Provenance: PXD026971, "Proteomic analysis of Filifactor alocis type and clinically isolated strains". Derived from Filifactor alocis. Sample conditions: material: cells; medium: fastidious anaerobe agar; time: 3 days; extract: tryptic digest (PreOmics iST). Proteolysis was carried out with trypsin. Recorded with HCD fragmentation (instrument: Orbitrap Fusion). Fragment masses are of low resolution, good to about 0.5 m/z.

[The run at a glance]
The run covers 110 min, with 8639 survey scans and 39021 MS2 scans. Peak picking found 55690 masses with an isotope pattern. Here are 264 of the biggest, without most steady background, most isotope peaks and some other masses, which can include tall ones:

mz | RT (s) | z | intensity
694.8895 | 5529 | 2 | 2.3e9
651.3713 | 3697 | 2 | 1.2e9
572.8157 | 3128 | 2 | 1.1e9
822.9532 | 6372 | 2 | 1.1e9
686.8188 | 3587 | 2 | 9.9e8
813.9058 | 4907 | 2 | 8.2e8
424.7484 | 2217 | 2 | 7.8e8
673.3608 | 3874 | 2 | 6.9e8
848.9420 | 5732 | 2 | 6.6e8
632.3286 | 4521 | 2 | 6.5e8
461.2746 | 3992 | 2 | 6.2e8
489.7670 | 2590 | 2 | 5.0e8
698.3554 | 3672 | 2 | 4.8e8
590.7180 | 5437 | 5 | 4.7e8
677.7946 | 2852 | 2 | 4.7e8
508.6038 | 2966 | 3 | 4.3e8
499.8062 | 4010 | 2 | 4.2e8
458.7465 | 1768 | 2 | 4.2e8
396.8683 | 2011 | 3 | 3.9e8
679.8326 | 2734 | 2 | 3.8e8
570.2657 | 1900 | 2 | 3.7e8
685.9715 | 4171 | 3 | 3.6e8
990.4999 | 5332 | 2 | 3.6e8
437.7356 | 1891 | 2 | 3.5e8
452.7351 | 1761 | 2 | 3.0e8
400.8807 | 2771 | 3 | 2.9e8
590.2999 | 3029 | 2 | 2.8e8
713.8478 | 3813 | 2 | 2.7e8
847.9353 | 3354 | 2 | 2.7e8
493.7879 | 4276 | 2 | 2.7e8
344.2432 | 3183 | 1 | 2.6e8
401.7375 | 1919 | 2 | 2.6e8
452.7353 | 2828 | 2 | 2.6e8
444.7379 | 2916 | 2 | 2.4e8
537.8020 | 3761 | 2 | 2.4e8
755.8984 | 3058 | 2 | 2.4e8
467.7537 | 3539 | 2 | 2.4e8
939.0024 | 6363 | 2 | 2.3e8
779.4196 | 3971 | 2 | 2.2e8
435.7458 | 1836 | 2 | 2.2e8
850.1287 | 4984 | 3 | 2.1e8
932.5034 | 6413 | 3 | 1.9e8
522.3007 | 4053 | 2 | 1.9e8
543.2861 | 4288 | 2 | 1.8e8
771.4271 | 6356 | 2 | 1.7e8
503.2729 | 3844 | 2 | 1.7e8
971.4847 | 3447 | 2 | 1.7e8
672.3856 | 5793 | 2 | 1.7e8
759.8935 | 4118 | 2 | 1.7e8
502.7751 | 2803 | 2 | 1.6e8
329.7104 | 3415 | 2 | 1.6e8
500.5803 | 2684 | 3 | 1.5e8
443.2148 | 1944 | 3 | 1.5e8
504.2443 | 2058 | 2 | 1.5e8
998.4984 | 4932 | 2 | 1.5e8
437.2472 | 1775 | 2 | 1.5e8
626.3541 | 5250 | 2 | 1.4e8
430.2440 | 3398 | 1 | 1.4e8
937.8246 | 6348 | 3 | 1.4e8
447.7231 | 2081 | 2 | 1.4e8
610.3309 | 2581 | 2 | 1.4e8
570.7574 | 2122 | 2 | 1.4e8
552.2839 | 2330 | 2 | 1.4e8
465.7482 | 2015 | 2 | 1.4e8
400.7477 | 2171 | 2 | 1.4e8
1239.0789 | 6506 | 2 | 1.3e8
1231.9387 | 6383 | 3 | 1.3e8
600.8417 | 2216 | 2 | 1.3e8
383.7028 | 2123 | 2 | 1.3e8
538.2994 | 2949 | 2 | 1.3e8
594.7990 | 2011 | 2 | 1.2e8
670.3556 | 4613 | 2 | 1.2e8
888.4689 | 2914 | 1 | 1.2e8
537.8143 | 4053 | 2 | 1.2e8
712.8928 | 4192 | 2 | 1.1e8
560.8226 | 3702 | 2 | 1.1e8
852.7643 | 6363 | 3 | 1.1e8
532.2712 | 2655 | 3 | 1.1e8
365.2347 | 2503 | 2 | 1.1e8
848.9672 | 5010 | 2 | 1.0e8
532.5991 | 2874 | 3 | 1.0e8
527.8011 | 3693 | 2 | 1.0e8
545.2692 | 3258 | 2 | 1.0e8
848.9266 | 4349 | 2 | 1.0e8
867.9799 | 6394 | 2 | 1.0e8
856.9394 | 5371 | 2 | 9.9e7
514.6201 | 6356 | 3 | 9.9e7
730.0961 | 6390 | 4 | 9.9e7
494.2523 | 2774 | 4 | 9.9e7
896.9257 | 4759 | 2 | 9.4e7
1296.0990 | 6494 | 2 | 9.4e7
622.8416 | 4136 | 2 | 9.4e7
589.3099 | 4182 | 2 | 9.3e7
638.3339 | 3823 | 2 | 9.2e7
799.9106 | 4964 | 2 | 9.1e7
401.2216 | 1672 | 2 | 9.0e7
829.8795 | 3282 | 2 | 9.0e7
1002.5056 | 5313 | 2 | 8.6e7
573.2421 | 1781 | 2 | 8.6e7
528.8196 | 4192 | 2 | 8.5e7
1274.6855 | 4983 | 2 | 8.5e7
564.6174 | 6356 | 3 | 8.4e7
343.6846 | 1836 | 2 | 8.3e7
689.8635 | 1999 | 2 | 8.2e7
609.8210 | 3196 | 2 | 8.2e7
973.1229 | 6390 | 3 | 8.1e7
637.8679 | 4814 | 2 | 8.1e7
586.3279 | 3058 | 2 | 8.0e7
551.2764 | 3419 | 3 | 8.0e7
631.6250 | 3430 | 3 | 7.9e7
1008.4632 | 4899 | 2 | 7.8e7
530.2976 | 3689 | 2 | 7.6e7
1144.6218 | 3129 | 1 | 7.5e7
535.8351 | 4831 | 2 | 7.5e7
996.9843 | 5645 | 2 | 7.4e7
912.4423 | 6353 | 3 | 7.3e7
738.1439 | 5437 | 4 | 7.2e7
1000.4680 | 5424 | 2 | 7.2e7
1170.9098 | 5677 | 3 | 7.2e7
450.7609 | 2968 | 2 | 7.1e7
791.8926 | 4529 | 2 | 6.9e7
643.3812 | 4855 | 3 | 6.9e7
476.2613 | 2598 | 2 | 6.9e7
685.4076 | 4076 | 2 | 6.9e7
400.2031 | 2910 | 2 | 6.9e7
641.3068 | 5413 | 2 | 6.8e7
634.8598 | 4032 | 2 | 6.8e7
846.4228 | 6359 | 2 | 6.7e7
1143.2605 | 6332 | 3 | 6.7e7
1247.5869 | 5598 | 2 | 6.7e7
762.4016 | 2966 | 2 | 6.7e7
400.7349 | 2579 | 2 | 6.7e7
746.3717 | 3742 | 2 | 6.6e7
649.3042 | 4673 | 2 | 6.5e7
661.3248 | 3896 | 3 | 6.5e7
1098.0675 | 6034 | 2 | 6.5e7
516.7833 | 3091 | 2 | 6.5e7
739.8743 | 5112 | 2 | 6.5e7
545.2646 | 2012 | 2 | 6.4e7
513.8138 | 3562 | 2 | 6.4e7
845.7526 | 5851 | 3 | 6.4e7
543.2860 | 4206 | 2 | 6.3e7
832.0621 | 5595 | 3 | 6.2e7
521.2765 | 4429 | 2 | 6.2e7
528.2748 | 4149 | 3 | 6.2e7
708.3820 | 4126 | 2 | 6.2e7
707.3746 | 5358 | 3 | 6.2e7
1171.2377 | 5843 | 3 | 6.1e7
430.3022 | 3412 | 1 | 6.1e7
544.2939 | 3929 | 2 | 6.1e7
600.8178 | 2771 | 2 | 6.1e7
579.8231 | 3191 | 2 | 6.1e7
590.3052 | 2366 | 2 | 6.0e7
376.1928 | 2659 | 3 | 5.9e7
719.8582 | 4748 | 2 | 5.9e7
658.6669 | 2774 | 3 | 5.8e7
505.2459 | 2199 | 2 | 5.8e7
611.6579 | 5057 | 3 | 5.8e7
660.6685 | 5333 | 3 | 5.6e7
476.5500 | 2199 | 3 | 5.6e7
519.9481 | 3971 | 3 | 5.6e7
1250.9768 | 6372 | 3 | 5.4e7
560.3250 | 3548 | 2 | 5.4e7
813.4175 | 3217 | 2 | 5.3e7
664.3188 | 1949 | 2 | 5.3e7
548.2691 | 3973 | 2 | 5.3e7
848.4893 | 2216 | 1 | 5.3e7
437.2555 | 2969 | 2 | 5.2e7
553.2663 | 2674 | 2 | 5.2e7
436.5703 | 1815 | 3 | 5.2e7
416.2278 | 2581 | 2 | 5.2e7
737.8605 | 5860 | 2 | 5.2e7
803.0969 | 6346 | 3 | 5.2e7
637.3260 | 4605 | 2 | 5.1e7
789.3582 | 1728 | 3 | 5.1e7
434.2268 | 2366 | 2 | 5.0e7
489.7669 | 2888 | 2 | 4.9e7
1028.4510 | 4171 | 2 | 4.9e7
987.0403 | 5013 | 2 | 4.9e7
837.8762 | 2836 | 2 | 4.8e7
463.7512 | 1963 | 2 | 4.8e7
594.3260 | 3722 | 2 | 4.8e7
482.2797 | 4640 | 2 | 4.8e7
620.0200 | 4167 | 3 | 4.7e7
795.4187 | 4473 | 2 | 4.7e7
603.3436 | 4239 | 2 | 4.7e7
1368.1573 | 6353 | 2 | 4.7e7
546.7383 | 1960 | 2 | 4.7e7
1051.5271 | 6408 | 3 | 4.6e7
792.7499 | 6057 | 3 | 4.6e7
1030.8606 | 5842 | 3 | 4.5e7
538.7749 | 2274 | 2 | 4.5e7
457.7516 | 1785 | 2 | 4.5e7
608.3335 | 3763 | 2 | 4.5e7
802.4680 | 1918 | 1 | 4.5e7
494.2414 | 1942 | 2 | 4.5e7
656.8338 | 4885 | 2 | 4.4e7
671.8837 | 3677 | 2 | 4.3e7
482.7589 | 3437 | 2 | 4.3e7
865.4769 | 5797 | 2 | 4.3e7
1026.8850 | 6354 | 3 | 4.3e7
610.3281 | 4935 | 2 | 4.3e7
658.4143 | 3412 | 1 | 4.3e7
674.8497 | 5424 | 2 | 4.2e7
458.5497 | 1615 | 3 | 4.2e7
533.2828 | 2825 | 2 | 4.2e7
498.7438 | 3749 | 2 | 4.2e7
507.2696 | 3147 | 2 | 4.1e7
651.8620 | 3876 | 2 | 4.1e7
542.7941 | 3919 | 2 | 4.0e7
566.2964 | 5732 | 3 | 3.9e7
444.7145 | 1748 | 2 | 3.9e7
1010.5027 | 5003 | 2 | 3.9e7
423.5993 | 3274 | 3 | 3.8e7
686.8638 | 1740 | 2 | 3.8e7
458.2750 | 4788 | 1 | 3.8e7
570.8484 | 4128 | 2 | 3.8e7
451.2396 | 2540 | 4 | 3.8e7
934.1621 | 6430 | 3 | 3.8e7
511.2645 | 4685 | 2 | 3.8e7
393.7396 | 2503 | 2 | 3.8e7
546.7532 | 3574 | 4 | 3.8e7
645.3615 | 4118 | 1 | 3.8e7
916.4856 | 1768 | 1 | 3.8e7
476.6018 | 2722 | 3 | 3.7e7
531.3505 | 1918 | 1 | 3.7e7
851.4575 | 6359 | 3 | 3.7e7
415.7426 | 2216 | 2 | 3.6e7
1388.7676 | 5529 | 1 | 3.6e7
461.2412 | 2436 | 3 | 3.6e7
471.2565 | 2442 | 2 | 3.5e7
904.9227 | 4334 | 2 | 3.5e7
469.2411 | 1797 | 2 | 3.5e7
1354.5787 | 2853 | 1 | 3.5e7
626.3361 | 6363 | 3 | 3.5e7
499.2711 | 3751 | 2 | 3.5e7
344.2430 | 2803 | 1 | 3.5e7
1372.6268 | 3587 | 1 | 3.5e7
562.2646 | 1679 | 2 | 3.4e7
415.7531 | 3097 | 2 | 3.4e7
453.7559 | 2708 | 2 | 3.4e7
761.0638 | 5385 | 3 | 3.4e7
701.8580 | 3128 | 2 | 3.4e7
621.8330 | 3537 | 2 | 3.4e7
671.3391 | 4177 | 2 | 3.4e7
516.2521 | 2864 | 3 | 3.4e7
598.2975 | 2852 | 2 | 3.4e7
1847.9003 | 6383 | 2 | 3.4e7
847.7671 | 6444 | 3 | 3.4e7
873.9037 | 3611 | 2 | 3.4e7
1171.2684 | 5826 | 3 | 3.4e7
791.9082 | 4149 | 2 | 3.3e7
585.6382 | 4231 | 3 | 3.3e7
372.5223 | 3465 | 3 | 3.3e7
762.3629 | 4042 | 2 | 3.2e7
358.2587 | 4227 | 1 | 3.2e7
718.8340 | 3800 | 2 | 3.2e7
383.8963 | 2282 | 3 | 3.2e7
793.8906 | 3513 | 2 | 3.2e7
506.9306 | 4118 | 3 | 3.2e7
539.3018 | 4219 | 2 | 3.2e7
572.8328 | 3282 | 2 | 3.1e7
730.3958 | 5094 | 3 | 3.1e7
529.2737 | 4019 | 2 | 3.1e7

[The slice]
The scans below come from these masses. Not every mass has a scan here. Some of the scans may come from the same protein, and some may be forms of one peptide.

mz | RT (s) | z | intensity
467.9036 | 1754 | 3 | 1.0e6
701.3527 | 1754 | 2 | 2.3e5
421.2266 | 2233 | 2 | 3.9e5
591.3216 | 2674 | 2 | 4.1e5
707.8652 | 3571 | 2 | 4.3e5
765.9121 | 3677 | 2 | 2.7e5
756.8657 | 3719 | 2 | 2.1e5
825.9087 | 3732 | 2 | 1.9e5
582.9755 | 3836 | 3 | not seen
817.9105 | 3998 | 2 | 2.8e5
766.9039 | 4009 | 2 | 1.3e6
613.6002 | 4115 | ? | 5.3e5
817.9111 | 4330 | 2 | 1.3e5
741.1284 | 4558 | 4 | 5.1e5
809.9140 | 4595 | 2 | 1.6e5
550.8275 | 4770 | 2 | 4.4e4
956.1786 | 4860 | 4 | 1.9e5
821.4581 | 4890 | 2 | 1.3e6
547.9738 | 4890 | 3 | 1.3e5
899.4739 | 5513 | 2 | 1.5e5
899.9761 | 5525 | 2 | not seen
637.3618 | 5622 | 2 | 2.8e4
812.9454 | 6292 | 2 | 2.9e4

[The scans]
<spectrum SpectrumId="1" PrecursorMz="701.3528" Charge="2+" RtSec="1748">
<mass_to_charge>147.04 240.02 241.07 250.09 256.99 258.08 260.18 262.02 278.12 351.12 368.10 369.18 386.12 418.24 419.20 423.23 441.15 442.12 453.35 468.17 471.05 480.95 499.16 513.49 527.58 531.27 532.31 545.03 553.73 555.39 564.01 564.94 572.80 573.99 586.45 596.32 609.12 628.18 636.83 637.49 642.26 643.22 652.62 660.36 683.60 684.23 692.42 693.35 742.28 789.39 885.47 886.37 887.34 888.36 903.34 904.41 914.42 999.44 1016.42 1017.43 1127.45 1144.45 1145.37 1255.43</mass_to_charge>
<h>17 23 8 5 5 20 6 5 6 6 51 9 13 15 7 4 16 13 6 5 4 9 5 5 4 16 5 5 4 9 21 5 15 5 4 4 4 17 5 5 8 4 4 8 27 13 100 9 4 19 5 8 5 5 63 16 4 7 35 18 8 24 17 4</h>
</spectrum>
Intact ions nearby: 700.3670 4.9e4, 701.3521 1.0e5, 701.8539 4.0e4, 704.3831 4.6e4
Candidate: EQQINEEIRDK
Match confidence: firm
Protein: Translation initiation factor IF-3 (infC, D6GPX8)
Explained peaks:
y1	147.04
b2-H2O	240.02
b2	258.08
y2	262.02
b3-H2O	368.10
b3	386.12
y3	418.24
b4	499.16
y4	531.27
y4 isotope	532.31
y9^2+	572.80
b5-NH3	596.32
y10^2+	636.83
y5-H2O	642.26
y5	660.36
parent-H2O^2+	692.42
b6	742.28
y6	789.39
y7-H2O	885.47
y7-NH3	886.37
y7-NH3 isotope	887.34
y7	903.34
y7 isotope	904.41
y8-NH3	999.44
y8	1016.42
y8 isotope	1017.43
y9-NH3	1127.45
y9	1144.45
y9 isotope	1145.37

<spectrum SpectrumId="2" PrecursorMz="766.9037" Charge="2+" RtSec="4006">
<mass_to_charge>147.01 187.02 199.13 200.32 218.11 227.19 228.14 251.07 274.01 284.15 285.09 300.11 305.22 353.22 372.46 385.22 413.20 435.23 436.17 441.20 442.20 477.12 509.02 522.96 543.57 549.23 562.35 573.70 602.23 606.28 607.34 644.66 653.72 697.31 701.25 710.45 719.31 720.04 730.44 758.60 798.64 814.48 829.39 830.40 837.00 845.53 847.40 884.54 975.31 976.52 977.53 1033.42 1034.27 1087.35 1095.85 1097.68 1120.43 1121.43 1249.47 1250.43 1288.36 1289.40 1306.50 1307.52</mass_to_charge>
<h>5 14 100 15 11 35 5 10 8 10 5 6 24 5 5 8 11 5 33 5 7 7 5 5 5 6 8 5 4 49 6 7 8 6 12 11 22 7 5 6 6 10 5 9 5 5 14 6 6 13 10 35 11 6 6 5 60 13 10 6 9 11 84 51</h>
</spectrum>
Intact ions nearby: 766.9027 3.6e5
Candidate: LIGESGEQLGIMSAK
Match confidence: firm
Protein: Translation initiation factor IF-3 (infC, D6GPX8)
Explained peaks:
y1	147.01
a2	199.13
y2	218.11
b2	227.19
b3	284.15
y3	305.22
a4	385.22
b4	413.20
y4	436.17
y5	549.23
y6	606.28
y6 isotope	607.34
y13^2+	653.72
y7-H2O or y14-H2O^2+	701.25
y14^2+	710.45
y7	719.31
b8	814.48
y8-H2O	829.39
y8-NH3	830.40
y8	847.40
y9	976.52
y9 isotope	977.53
y10	1033.42
y10 isotope	1034.27
b11	1097.68
y11	1120.43
y11 isotope	1121.43
y12	1249.47
y12 isotope	1250.43
y13	1306.50
y13 isotope	1307.52

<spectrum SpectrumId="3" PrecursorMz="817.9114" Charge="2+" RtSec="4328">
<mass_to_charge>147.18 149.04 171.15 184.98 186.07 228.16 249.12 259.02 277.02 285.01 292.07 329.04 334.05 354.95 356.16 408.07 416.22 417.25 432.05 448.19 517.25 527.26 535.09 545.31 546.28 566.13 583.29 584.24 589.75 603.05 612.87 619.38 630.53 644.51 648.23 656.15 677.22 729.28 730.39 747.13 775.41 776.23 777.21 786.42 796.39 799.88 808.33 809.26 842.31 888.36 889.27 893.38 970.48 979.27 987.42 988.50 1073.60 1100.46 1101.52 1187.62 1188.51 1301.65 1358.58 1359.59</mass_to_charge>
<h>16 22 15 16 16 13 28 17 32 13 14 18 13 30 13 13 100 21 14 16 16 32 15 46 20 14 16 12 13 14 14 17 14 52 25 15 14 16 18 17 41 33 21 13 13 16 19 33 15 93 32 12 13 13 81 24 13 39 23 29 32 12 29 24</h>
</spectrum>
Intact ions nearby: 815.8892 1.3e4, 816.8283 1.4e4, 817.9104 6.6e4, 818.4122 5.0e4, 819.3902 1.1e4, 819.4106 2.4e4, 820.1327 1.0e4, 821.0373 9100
Candidate: M[+15.9949]EGNSLVLMVEPTAK
Match confidence: firm
Protein: Translation initiation factor IF-3 (infC, D6GPX8)
Explained peaks:
y1	147.18
a2	249.12
b2-H2O	259.02
b2	277.02
b3	334.05
y4	416.22
y4 isotope	417.25
b4	448.19
b5-H2O	517.25
y5-H2O	527.26
b5	535.09
y5	545.31
y5 isotope	546.28
y6	644.51
b6	648.23
b7-H2O	729.28
b7-NH3	730.39
b7	747.13
y7	775.41
parent-H2O^2+	809.26
b8-H2O	842.31
y8	888.36
y8 isotope	889.27
y9-NH3	970.48
y9	987.42
y9 isotope	988.50
b10-NH3	1073.60
y10	1100.46
y10 isotope	1101.52
y11	1187.62
y12	1301.65
y13	1358.58
y13 isotope	1359.59

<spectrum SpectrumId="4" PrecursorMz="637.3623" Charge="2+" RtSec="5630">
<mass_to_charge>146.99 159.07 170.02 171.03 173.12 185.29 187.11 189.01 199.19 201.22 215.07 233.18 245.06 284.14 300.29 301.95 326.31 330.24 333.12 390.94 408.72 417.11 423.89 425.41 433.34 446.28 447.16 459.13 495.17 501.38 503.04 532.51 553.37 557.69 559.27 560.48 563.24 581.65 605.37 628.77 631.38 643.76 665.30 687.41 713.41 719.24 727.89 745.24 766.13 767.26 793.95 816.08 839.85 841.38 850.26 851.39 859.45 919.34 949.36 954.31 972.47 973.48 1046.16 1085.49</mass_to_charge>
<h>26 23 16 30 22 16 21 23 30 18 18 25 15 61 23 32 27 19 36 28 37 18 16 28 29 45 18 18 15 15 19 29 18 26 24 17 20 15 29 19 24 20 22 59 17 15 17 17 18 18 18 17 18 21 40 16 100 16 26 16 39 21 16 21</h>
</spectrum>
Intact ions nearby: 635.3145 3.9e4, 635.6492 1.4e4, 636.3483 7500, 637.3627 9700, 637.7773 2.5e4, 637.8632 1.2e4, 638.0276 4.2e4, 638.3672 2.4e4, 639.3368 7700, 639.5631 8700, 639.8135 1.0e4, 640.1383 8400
Candidate: STILNWIIGEK
Match confidence: firm
Protein: GTPase Era (era, D6GPR8)
Explained peaks:
y1	146.99
imm W	159.07
b2-H2O	171.03
b2	189.01
b3-H2O	284.14
b3	301.95
y3	333.12
y4	446.28
y4 isotope	447.16
y5	559.27
y6	745.24
y7-H2O	841.38
y7	859.45
y8	972.47
y8 isotope	973.48
y9	1085.49

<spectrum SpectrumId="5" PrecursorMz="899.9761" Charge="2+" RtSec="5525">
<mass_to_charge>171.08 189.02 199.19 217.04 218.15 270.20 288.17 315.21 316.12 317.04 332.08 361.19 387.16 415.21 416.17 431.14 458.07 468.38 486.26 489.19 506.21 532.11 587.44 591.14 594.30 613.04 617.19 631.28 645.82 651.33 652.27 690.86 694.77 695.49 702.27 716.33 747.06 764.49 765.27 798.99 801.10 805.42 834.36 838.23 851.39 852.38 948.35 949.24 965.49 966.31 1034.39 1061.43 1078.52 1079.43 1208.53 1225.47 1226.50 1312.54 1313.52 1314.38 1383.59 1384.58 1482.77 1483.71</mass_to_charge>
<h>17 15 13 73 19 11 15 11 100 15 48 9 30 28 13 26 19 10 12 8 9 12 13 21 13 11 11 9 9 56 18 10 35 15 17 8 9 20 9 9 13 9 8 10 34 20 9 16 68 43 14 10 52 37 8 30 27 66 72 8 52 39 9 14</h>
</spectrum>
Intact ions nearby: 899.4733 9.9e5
Candidate: SEVVASFLNSIGYVNAK via the M+1 peak
Match confidence: firm
Protein: Rhodanese-like protein (HMPREF0389_01399, D6GTG1)
Explained peaks:
a2	189.02
b2	217.04
a3	288.17
y3-NH3	315.21
b3	316.12
y3	332.08
a4	387.16
b4	415.21
y4	431.14
b5	486.26
y5	594.30
y6	651.33
y6 isotope	652.27
b7-H2O	702.27
y7	764.49
a8	805.42
y8-NH3	834.36
y8	851.39
y8 isotope	852.38
y9	965.49
y9 isotope	966.31
b10	1034.39
y10	1078.52
y10 isotope	1079.43
y11-NH3	1208.53
y11	1225.47
y11 isotope	1226.50
y12	1312.54
y13	1383.59
y13 isotope	1384.58
y14	1482.77

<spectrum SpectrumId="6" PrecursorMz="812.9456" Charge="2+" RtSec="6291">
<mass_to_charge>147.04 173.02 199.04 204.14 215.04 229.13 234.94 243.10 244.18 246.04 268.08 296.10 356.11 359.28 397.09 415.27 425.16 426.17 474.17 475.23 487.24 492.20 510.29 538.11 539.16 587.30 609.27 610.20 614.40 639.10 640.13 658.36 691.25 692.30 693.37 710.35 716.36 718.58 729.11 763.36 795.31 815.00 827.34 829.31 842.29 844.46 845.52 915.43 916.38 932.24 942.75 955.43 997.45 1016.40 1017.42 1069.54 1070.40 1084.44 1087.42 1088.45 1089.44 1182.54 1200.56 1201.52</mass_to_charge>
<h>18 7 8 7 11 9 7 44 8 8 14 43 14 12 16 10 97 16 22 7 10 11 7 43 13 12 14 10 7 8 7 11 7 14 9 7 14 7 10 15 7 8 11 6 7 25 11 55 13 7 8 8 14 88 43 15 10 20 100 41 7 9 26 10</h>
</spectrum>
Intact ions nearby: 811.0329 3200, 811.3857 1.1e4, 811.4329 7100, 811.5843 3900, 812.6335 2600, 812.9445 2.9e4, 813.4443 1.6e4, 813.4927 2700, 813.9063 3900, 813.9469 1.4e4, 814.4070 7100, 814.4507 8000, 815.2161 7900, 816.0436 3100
Candidate: [-17.0265]-QALELATAQELDLVK
Match confidence: firm
Protein: Translation initiation factor IF-3 (infC, D6GPX8)
Explained peaks:
y1	147.04
y2-NH3	229.13
y2	246.04
a3	268.08
b3	296.10
y3	359.28
a4	397.09
b4	425.16
b4 isotope	426.17
y4	474.17
y4 isotope	475.23
a5	510.29
b5	538.11
b5 isotope	539.16
y5	587.30
b6	609.27
b7-H2O	692.30
b7	710.35
y6	716.36
b8-H2O	763.36
y7-NH3	827.34
y7	844.46
y7 isotope	845.52
y8	915.43
y8 isotope	916.38
y9	1016.40
y9 isotope	1017.42
y10-H2O	1069.54
y10-H2O isotope	1070.40
y10	1087.42
y10 isotope	1088.45
y11	1200.56
y11 isotope	1201.52

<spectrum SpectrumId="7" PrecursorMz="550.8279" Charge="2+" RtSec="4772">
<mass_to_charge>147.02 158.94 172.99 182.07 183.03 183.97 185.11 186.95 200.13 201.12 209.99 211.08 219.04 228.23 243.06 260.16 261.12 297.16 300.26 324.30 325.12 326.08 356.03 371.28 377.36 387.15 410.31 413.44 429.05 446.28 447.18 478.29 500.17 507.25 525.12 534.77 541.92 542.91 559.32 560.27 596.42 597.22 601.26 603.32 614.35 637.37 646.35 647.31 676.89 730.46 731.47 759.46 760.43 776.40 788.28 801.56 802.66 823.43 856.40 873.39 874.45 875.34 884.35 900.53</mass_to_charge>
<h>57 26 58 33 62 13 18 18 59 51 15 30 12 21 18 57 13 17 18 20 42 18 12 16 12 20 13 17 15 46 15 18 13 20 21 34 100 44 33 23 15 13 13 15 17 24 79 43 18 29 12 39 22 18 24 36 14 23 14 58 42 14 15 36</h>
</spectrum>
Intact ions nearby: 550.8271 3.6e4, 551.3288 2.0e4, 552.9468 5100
Candidate: QVNLSLWLK
Match confidence: firm
Protein: GTPase Era (era, D6GPR8)
Explained peaks:
y1	147.02
imm W	158.94
a2	200.13
b2-NH3	211.08
b2	228.23
y2	260.16
b3-NH3	325.12
y3	446.28
y3 isotope	447.18
parent-H2O^2+	541.92
y4	559.32
b6-H2O	637.37
y5	646.35
y5 isotope	647.31
y6	759.46
y6 isotope	760.43
b7-H2O	823.43
y7	873.39
y7 isotope	874.45

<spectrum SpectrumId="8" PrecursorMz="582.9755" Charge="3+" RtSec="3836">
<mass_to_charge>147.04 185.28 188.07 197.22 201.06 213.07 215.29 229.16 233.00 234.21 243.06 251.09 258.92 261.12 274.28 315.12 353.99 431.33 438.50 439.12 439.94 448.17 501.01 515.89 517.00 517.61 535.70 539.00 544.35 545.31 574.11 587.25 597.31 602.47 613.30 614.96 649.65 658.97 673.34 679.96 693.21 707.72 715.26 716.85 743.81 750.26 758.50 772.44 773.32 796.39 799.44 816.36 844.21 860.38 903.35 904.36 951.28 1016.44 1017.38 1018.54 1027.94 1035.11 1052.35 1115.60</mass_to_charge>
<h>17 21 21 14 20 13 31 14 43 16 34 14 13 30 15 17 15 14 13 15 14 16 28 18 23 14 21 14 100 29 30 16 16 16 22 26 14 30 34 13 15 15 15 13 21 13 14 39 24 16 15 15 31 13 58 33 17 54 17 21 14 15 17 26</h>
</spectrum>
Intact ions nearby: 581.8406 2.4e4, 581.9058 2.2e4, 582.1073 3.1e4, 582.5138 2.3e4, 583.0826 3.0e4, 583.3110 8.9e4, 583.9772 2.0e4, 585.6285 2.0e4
Candidate: MEGNSLVLMVEPTAKK
Match confidence: firm
Protein: Translation initiation factor IF-3 (infC, D6GPX8)
Explained peaks:
y1	147.04
a2	233.00
b2-H2O	243.06
b2	261.12
y5	544.35
y5 isotope	545.31
b11^2+	602.47
y11^2+	614.96
y6	673.34
y13^2+	715.26
y14^2+	743.81
y7	772.44
y7 isotope	773.32
b8	844.21
y8	903.35
y8 isotope	904.36
y9	1016.44
y9 isotope	1017.38
y10	1115.60

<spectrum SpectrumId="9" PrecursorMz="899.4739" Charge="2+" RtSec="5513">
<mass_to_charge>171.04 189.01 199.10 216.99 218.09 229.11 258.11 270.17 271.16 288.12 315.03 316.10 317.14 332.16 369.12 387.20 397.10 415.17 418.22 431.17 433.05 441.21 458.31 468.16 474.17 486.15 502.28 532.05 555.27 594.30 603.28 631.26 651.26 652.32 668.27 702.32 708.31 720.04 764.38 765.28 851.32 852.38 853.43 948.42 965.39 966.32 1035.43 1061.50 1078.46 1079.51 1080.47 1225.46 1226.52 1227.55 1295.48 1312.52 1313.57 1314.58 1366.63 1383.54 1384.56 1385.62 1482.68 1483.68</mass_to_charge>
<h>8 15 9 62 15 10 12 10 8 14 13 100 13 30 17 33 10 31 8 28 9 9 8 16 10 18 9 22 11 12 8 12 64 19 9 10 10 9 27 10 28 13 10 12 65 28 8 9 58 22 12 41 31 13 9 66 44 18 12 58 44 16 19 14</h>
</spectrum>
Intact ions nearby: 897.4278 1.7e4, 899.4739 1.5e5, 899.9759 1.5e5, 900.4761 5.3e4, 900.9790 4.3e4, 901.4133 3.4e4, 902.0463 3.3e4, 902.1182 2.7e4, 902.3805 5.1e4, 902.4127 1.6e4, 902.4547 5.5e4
Candidate: SEVVASFLNSIGYVNAK
Match confidence: firm
Protein: Rhodanese-like protein (HMPREF0389_01399, D6GTG1)
Explained peaks:
a2	189.01
b2	216.99
y2	218.09
a3	288.12
y3-NH3	315.03
b3	316.10
y3	332.16
a4	387.20
b4-H2O	397.10
b4	415.17
y4	431.17
b5-H2O	468.16
b5	486.15
b6-H2O	555.27
y5	594.30
y6	651.26
y6 isotope	652.32
b7-H2O	702.32
y7	764.38
y7 isotope	765.28
y8	851.32
y8 isotope	852.38
y9-NH3	948.42
y9	965.39
y9 isotope	966.32
y10-NH3	1061.50
y10	1078.46
y10 isotope	1079.51
y11	1225.46
y11 isotope	1226.52
y12	1312.52
y12 isotope	1313.57
y13-NH3	1366.63
y13	1383.54
y13 isotope	1384.56
y14	1482.68
y14 isotope	1483.68

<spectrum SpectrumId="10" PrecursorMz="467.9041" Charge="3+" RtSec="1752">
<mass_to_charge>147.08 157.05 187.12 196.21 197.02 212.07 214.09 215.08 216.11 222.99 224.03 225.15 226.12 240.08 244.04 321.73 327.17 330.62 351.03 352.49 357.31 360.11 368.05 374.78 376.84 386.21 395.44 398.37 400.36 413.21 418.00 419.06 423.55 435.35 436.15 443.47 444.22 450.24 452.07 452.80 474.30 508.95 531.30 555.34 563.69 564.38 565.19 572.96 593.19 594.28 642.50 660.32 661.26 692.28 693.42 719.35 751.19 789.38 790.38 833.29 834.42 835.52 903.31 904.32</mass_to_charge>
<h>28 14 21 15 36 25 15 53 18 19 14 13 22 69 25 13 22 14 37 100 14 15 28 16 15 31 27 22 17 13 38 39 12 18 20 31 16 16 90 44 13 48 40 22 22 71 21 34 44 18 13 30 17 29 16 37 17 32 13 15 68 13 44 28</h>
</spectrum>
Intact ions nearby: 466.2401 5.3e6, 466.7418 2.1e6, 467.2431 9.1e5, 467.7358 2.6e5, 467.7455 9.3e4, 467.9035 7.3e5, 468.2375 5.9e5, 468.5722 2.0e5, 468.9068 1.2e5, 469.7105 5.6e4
The same neutral mass as scan 1, at another charge and at about the same time. Shared peaks include scan 1's b3, y1, y4, y5, y6, y7 and y9^2+.
Candidate: EQQINEEIRDK
Match confidence: firm
Protein: Translation initiation factor IF-3 (infC, D6GPX8)
Explained peaks:
y1	147.08
b2-H2O	240.08
y5^2+	330.62
b3	386.21
y6^2+	395.44
b7^2+	436.15
y7^2+	452.07
y8^2+	508.95
y4	531.30
y9^2+	572.96
y5	660.32
y5 isotope	661.26
y6	789.38
y6 isotope	790.38
y7	903.31
y7 isotope	904.32

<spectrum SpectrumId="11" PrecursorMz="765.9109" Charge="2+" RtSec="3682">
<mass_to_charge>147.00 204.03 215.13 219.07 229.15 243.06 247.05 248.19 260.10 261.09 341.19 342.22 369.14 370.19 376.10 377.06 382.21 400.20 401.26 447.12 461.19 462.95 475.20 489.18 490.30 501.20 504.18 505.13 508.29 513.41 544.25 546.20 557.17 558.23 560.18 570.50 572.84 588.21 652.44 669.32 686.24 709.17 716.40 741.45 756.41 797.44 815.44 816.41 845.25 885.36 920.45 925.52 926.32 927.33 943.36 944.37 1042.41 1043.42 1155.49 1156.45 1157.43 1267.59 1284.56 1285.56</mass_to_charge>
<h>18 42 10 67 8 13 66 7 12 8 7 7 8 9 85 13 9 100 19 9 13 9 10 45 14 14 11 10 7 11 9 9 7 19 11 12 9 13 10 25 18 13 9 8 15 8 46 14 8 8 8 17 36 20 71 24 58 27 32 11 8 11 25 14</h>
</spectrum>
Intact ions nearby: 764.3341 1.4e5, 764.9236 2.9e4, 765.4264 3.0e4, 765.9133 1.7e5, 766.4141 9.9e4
Candidate: FVELVQEQGTPVGK
Match confidence: firm
Protein: Translation initiation factor IF-3 (infC, D6GPX8)
Explained peaks:
y1	147.00
y2	204.03
a2	219.07
b2-H2O	229.15
b2	247.05
b3	376.10
b3 isotope	377.06
y4-H2O	382.21
y4	400.20
y4 isotope	401.26
a4	461.19
b4	489.18
b4 isotope	490.30
y5	501.20
y6	558.23
a5	560.18
b5	588.21
y7	686.24
b6	716.40
y8	815.44
y8 isotope	816.41
b7	845.25
y9-NH3	926.32
y9-NH3 isotope	927.33
y9	943.36
y9 isotope	944.37
y10	1042.41
y10 isotope	1043.42
y11	1155.49
y11 isotope	1156.45
y12-NH3	1267.59
y12	1284.56
y12 isotope	1285.56

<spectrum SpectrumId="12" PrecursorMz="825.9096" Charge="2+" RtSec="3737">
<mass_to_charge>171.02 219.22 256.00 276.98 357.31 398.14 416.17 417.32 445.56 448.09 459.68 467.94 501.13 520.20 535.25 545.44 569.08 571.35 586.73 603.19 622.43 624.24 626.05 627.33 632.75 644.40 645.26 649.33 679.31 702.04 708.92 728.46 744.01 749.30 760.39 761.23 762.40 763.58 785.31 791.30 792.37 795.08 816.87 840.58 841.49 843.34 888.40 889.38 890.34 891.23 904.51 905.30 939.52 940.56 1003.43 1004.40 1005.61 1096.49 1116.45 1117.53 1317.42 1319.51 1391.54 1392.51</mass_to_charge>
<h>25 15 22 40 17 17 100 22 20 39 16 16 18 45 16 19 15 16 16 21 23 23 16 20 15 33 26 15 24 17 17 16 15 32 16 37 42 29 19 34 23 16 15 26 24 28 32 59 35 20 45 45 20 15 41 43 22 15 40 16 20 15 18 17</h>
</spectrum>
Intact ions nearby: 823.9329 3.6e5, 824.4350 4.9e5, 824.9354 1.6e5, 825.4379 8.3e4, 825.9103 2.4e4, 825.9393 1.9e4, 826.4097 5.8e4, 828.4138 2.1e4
Compared with scan 3, this peptide measures about 16.00 Da heavier. Shared peaks include that scan's b2, b4, b5, y4 and y6. Moved by the same mass: scan 3's y7 to 791.30, y8 to 904.51, y9 to 1003.43, y10 to 1116.45.
Candidate: M[+15.9949]EGNSLVLM[+15.9949]VEPTAK
Match confidence: firm
Protein: Translation initiation factor IF-3 (infC, D6GPX8)
Explained peaks:
b2	276.98
y4-H2O	398.14
y4	416.17
y4 isotope	417.32
b4	448.09
b5	535.25
y6-NH3	627.33
y6	644.40
y7	791.30
parent-H2O^2+	816.87
b8-NH3	843.34
y8	904.51
y9	1003.43
y10	1116.45
y10 isotope	1117.53

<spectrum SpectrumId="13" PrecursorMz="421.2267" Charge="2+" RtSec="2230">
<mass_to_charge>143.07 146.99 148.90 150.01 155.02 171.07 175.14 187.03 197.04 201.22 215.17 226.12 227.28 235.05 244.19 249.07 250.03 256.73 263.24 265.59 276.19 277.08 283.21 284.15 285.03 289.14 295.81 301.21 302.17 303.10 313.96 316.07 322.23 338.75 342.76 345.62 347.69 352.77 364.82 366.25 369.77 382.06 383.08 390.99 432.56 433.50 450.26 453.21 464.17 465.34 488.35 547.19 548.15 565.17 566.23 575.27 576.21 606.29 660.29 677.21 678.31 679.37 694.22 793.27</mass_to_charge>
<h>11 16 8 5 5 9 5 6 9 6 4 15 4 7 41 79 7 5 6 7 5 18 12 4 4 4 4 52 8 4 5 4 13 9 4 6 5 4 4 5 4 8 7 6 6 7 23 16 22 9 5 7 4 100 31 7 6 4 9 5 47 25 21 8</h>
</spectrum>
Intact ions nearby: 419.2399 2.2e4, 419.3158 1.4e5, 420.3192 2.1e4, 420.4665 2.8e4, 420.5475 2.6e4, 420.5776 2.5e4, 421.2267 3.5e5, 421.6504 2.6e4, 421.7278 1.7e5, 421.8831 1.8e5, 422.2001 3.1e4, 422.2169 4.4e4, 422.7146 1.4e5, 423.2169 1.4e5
Candidate: YLTYGPK
Match confidence: firm
Protein: GTPase Era (era, D6GPR8)
Explained peaks:
y1	146.99
y2-H2O	226.12
y2	244.19
a2	249.07
b2	277.08
y3-H2O or y5^2+	283.21
y3	301.21
y4	464.17
y4 isotope	465.34
y5-H2O	547.19
y5	565.17
y5 isotope	566.23
y6-H2O	660.29
b6-H2O	677.21
y6	678.31
y6 isotope	679.37

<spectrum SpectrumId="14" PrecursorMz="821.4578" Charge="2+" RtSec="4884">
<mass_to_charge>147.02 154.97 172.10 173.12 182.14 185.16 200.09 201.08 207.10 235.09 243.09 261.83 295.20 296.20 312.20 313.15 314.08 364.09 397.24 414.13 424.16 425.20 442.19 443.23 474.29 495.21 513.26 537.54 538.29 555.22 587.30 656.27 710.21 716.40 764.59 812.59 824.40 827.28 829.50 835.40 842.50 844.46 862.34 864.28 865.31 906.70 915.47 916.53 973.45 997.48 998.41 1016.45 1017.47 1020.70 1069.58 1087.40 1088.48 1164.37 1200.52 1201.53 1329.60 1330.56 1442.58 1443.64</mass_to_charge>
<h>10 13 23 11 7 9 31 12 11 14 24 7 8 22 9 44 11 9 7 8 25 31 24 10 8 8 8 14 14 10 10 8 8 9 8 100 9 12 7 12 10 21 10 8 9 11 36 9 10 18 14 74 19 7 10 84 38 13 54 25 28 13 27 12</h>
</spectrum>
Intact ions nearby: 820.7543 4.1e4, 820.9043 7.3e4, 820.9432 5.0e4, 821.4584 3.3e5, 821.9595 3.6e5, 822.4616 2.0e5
Against scan 6, this peptide measures about 17.02 Da heavier. Shared peaks include that scan's y4, y5, y6, y7, y8, y9, y10 and y11. Moved by the same mass: that scan's b3 to 313.15, b4 to 442.19, b5 to 555.22.
Candidate: QALELATAQELDLVK
Match confidence: firm
Protein: Translation initiation factor IF-3 (infC, D6GPX8)
Explained peaks:
y1	147.02
a2	172.10
b2-H2O	182.14
b2	200.09
b3-H2O	295.20
b3-NH3	296.20
b3	313.15
a4	414.13
b4-H2O	424.16
b4-NH3	425.20
b4	442.19
y4	474.29
b5-NH3	538.29
b5	555.22
y5	587.30
b7-NH3	710.21
y6	716.40
parent-H2O^2+	812.59
y7	844.46
y8	915.47
y8 isotope	916.53
y9	1016.45
y9 isotope	1017.47
y10-H2O	1069.58
y10	1087.40
y10 isotope	1088.48
y11	1200.52
y11 isotope	1201.53
y12	1329.60
y12 isotope	1330.56
y13	1442.58
y13 isotope	1443.64

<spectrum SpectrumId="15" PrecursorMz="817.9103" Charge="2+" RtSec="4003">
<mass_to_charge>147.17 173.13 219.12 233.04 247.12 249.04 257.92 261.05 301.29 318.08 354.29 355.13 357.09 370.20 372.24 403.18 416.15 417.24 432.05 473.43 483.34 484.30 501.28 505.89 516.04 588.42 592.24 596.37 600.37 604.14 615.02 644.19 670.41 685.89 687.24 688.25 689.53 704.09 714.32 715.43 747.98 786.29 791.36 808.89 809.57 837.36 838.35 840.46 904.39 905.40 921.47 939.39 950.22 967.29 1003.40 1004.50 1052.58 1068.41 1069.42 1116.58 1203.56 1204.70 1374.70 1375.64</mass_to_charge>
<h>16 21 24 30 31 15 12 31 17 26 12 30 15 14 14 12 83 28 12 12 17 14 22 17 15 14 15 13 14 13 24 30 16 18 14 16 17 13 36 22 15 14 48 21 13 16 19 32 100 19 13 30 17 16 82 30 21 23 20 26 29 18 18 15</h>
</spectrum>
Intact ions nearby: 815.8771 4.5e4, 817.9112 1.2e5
Same precursor as scan 3, but 5 min earlier. A modification may sit on another residue here, which would move the fragments between the two sites. The peaks in common include that scan's y1, y4 and y6.
Candidate: MEGNSLVLM[+15.9949]VEPTAK
Match confidence: firm
Protein: Translation initiation factor IF-3 (infC, D6GPX8)
Explained peaks:
y1	147.17
a2	233.04
b2	261.05
b3	318.08
y4	416.15
y4 isotope	417.24
b4	432.05
a6	604.14
y6	644.19
y7	791.36
parent-H2O^2+	808.89
y8	904.39
y8 isotope	905.40
y9	1003.40
y9 isotope	1004.50
y10	1116.58
y11	1203.56
y11 isotope	1204.70
y13	1374.70
y13 isotope	1375.64

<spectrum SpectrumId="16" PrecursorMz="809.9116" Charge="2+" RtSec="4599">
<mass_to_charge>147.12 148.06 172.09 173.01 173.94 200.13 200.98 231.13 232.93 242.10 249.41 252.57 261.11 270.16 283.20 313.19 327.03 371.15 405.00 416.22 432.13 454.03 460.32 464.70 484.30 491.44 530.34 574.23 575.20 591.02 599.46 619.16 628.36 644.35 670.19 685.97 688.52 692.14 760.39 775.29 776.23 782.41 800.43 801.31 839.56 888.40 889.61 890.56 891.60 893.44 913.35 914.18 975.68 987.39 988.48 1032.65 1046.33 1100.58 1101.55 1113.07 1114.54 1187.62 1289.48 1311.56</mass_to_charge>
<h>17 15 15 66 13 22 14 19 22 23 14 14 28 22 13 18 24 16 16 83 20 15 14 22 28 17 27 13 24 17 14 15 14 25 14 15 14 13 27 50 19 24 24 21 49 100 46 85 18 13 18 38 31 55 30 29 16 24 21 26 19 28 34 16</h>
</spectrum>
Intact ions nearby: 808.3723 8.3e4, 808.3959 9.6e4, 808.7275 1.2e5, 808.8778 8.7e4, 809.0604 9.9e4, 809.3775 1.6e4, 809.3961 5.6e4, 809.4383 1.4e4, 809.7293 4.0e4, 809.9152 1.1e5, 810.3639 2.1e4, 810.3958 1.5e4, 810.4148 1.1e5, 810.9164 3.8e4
Against scan 15, the neutral mass is about 16.00 Da lighter. Recurring here: that scan's b2, b4, y1, y4 and y6. Moved by the same mass: that scan's y7 to 775.29, y8 to 888.40, y9 to 987.39, y10 to 1100.58, y11 to 1187.62.
Candidate: MEGNSLVLMVEPTAK
Match confidence: firm
Protein: Translation initiation factor IF-3 (infC, D6GPX8)
Explained peaks:
y1	147.12
y2-H2O	200.13
b2	261.11
y4	416.22
b4	432.13
y6	644.35
y7	775.29
y7 isotope	776.23
y8	888.40
y9	987.39
y9 isotope	988.48
y10	1100.58
y10 isotope	1101.55
y11	1187.62

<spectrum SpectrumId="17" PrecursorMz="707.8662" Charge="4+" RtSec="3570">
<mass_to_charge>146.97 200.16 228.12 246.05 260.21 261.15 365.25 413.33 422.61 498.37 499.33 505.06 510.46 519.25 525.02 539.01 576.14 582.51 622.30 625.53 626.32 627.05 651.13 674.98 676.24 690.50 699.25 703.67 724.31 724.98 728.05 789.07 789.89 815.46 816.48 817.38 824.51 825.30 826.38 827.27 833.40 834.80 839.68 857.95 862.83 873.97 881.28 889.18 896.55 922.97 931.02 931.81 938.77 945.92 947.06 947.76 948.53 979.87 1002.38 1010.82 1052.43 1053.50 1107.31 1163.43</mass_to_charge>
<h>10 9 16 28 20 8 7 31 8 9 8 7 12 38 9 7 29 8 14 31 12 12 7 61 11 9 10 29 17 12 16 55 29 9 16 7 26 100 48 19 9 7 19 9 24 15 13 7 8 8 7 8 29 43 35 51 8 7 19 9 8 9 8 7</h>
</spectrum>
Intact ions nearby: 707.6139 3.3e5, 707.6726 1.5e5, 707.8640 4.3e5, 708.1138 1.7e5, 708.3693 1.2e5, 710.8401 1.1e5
Candidate: none found

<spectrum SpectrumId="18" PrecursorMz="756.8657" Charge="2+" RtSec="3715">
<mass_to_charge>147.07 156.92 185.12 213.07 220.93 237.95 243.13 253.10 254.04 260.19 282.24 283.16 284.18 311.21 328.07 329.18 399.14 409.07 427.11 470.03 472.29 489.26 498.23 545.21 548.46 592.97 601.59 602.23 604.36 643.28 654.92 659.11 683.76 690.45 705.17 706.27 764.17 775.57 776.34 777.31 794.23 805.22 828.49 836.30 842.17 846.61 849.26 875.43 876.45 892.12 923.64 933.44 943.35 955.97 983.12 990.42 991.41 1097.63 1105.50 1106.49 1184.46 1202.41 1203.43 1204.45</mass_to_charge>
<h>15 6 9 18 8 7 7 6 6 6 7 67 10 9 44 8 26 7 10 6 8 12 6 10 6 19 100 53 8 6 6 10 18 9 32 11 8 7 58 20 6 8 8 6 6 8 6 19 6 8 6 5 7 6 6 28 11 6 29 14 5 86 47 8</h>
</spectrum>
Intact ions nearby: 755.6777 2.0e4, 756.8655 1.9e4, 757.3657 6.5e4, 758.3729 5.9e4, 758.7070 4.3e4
Candidate: FYPDDVATDQTLK
Match confidence: firm
Protein: GTPase Era (era, D6GPR8)
Explained peaks:
y1	147.07
y2-NH3	243.13
y2	260.19
a2	283.16
b2	311.21
y4-NH3	472.29
y4	489.26
y11-H2O^2+	592.97
y11^2+	601.59
y5	604.36
y12^2+	683.76
y6	705.17
y6 isotope	706.27
y7	776.34
y7 isotope	777.31
y8	875.43
y8 isotope	876.45
y9	990.42
y9 isotope	991.41
y10	1105.50
y10 isotope	1106.49
y11-H2O	1184.46
y11	1202.41
y11 isotope	1203.43

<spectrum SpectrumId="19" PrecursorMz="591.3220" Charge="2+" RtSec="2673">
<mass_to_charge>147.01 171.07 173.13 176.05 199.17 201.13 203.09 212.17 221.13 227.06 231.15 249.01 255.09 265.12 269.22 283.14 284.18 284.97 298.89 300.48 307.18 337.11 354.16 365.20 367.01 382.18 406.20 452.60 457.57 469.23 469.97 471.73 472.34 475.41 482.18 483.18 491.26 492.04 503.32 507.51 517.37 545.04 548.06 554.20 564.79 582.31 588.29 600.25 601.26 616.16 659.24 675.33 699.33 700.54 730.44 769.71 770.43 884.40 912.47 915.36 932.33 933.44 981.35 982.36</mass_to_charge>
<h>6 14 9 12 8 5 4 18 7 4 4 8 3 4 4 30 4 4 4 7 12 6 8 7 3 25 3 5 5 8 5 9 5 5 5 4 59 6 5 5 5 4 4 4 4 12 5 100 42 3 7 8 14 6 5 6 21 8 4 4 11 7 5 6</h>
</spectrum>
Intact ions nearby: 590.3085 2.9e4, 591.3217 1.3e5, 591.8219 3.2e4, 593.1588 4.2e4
Candidate: ISPNAVPPVC[+57.0215]K
Match confidence: firm
Protein: Translation initiation factor IF-3 (infC, D6GPX8)
Explained peaks:
y1	147.01
a2	173.13
b2	201.13
y2	307.18
y3	406.20
y9^2+	491.26
y4	503.32
y5	600.25
y5 isotope	601.26
y6	699.33
y7	770.43
y8	884.40

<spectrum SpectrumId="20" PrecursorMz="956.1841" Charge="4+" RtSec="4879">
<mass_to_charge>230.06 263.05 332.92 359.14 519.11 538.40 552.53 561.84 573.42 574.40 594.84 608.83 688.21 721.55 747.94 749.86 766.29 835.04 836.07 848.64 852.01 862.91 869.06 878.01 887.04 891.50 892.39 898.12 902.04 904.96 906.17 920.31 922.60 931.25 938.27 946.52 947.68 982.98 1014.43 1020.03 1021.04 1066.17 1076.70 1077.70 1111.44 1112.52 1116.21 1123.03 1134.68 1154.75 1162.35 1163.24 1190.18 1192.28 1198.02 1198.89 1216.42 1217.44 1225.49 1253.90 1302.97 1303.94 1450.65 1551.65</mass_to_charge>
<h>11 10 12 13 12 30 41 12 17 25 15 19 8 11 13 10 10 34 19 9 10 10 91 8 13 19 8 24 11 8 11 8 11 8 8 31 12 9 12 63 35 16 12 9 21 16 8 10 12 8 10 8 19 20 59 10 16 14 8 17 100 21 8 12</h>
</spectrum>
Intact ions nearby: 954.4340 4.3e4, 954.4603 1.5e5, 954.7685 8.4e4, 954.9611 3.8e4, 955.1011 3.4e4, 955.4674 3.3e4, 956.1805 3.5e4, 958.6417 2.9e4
Candidate: TKEEYEEGHLPGALNIPMEEVEDRFEEEC[+57.0215]PDK via the M+2 peak
Match confidence: firm
Protein: Rhodanese-like protein (HMPREF0389_01399, D6GTG1)
Explained peaks:
b2	230.06
y3 or b3	359.14
y4	519.11
b9^2+	552.53
b16^3+	594.84
b10^2+	608.83
b13^2+	721.55
b15^2+	835.04
y22^3+	869.06
b16^2+ or b7-H2O	891.50
y7 or y14^2+	906.17
y26^3+	1014.43
y16^2+	1020.03
y17^2+	1076.70
b20^2+	1134.68
y29^3+ or b29^3+	1154.75
y19^2+	1190.18
y30^3+	1198.02
b10	1216.42
b10 isotope	1217.44
y20^2+ or b31^3+	1225.49
y22^2+	1302.97

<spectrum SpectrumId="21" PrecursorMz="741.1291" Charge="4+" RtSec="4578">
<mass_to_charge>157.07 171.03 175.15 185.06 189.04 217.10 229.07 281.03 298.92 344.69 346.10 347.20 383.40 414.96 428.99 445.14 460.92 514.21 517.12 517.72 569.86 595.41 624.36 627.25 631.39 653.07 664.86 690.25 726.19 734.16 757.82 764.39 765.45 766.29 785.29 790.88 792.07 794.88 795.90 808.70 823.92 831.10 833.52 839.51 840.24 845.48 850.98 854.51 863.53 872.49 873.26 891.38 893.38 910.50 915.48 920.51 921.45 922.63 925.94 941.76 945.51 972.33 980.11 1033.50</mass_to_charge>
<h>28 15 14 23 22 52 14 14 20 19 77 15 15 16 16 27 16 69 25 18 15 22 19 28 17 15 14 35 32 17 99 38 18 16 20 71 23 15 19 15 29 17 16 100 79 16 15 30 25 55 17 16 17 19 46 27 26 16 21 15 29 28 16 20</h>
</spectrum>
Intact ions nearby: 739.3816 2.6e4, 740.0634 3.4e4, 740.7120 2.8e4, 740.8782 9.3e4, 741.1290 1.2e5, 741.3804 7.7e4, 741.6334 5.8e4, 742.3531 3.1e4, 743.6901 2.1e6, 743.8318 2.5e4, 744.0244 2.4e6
Candidate: not identified

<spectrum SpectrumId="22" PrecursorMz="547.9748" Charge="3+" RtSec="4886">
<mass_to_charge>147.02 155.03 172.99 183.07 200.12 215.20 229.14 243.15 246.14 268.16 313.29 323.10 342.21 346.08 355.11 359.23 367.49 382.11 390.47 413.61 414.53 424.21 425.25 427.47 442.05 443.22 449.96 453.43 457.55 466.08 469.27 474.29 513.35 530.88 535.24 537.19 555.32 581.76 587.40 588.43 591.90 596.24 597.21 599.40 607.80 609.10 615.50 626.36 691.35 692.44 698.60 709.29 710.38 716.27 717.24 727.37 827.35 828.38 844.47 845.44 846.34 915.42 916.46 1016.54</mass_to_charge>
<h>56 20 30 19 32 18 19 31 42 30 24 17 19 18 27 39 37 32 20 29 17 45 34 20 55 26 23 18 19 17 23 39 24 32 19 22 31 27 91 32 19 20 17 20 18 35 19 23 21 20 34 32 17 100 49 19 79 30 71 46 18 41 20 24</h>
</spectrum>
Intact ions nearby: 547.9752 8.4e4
The same neutral mass as scan 14, at another charge and at about the same time. Recurring here: that scan's b5, y1, y4, y5, y6, y7, y8 and y9.
Candidate: QALELATAQELDLVK
Match confidence: firm
Protein: Translation initiation factor IF-3 (infC, D6GPX8)
Explained peaks:
y1	147.02
b2-NH3	183.07
b2	200.12
y2-NH3	229.14
y2	246.14
b3	313.29
y3-NH3	342.21
y3	359.23
b4-H2O	424.21
b4	442.05
y4	474.29
b5-H2O	537.19
b5	555.32
y5	587.40
y5 isotope	588.43
b6	626.36
y6	716.27
y6 isotope	717.24
b7	727.37
y7	844.47
y7 isotope	845.44
y8	915.42
y8 isotope	916.46
y9	1016.54

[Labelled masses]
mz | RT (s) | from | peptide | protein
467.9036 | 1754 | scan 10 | EQQINEEIRDK | infC
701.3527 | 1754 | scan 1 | EQQINEEIRDK | infC
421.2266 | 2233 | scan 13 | YLTYGPK | era
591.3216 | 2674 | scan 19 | ISPNAVPPVC[+57.0215]K | infC
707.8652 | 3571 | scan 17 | unknown | -
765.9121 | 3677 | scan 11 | FVELVQEQGTPVGK | infC
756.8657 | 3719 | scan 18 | FYPDDVATDQTLK | era
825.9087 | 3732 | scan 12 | M[+15.9949]EGNSLVLM[+15.9949]VEPTAK | infC
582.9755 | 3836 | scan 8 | MEGNSLVLMVEPTAKK | infC
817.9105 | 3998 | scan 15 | MEGNSLVLM[+15.9949]VEPTAK | infC
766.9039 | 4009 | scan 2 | LIGESGEQLGIMSAK | infC
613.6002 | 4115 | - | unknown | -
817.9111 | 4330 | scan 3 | M[+15.9949]EGNSLVLMVEPTAK | infC
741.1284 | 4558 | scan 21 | unknown | -
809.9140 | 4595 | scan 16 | MEGNSLVLMVEPTAK | infC
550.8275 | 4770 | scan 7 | QVNLSLWLK | era
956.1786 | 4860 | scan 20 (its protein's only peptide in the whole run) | TKEEYEEGHLPGALNIPMEEVEDRFEEEC[+57.0215]PDK via the M+2 peak | Rhodanese-like protein (D6GTG1) (rests on one peptide)
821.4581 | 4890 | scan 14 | QALELATAQELDLVK | infC
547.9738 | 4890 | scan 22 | QALELATAQELDLVK | infC
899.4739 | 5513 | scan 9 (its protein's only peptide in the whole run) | SEVVASFLNSIGYVNAK | Rhodanese-like protein (D6GTG1) (rests on one peptide)
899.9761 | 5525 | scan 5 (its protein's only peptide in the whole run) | SEVVASFLNSIGYVNAK via the M+1 peak | Rhodanese-like protein (D6GTG1) (rests on one peptide)
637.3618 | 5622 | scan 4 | STILNWIIGEK | era
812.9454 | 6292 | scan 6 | [-17.0265]-QALELATAQELDLVK | infC

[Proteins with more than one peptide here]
- Scans 1, 2, 3, 6, 8, 10, 11, 12, 14, 15, 16, 19 and 22: 7 peptides of Translation initiation factor IF-3 (infC, D6GPX8). These scans cover residues 26-36, 40-80, 162-175 and 178-193 of its 193 residues.
- Scans 4, 7, 13 and 18: 4 peptides of GTPase Era (era, D6GPR8). These scans cover residues 21-31, 170-189 and 271-279 of its 301 residues.
- Scans 5, 9 and 20: 2 peptides of Rhodanese-like protein (HMPREF0389_01399, D6GTG1). These scans cover residues 26-57 and 71-87 of its 103 residues.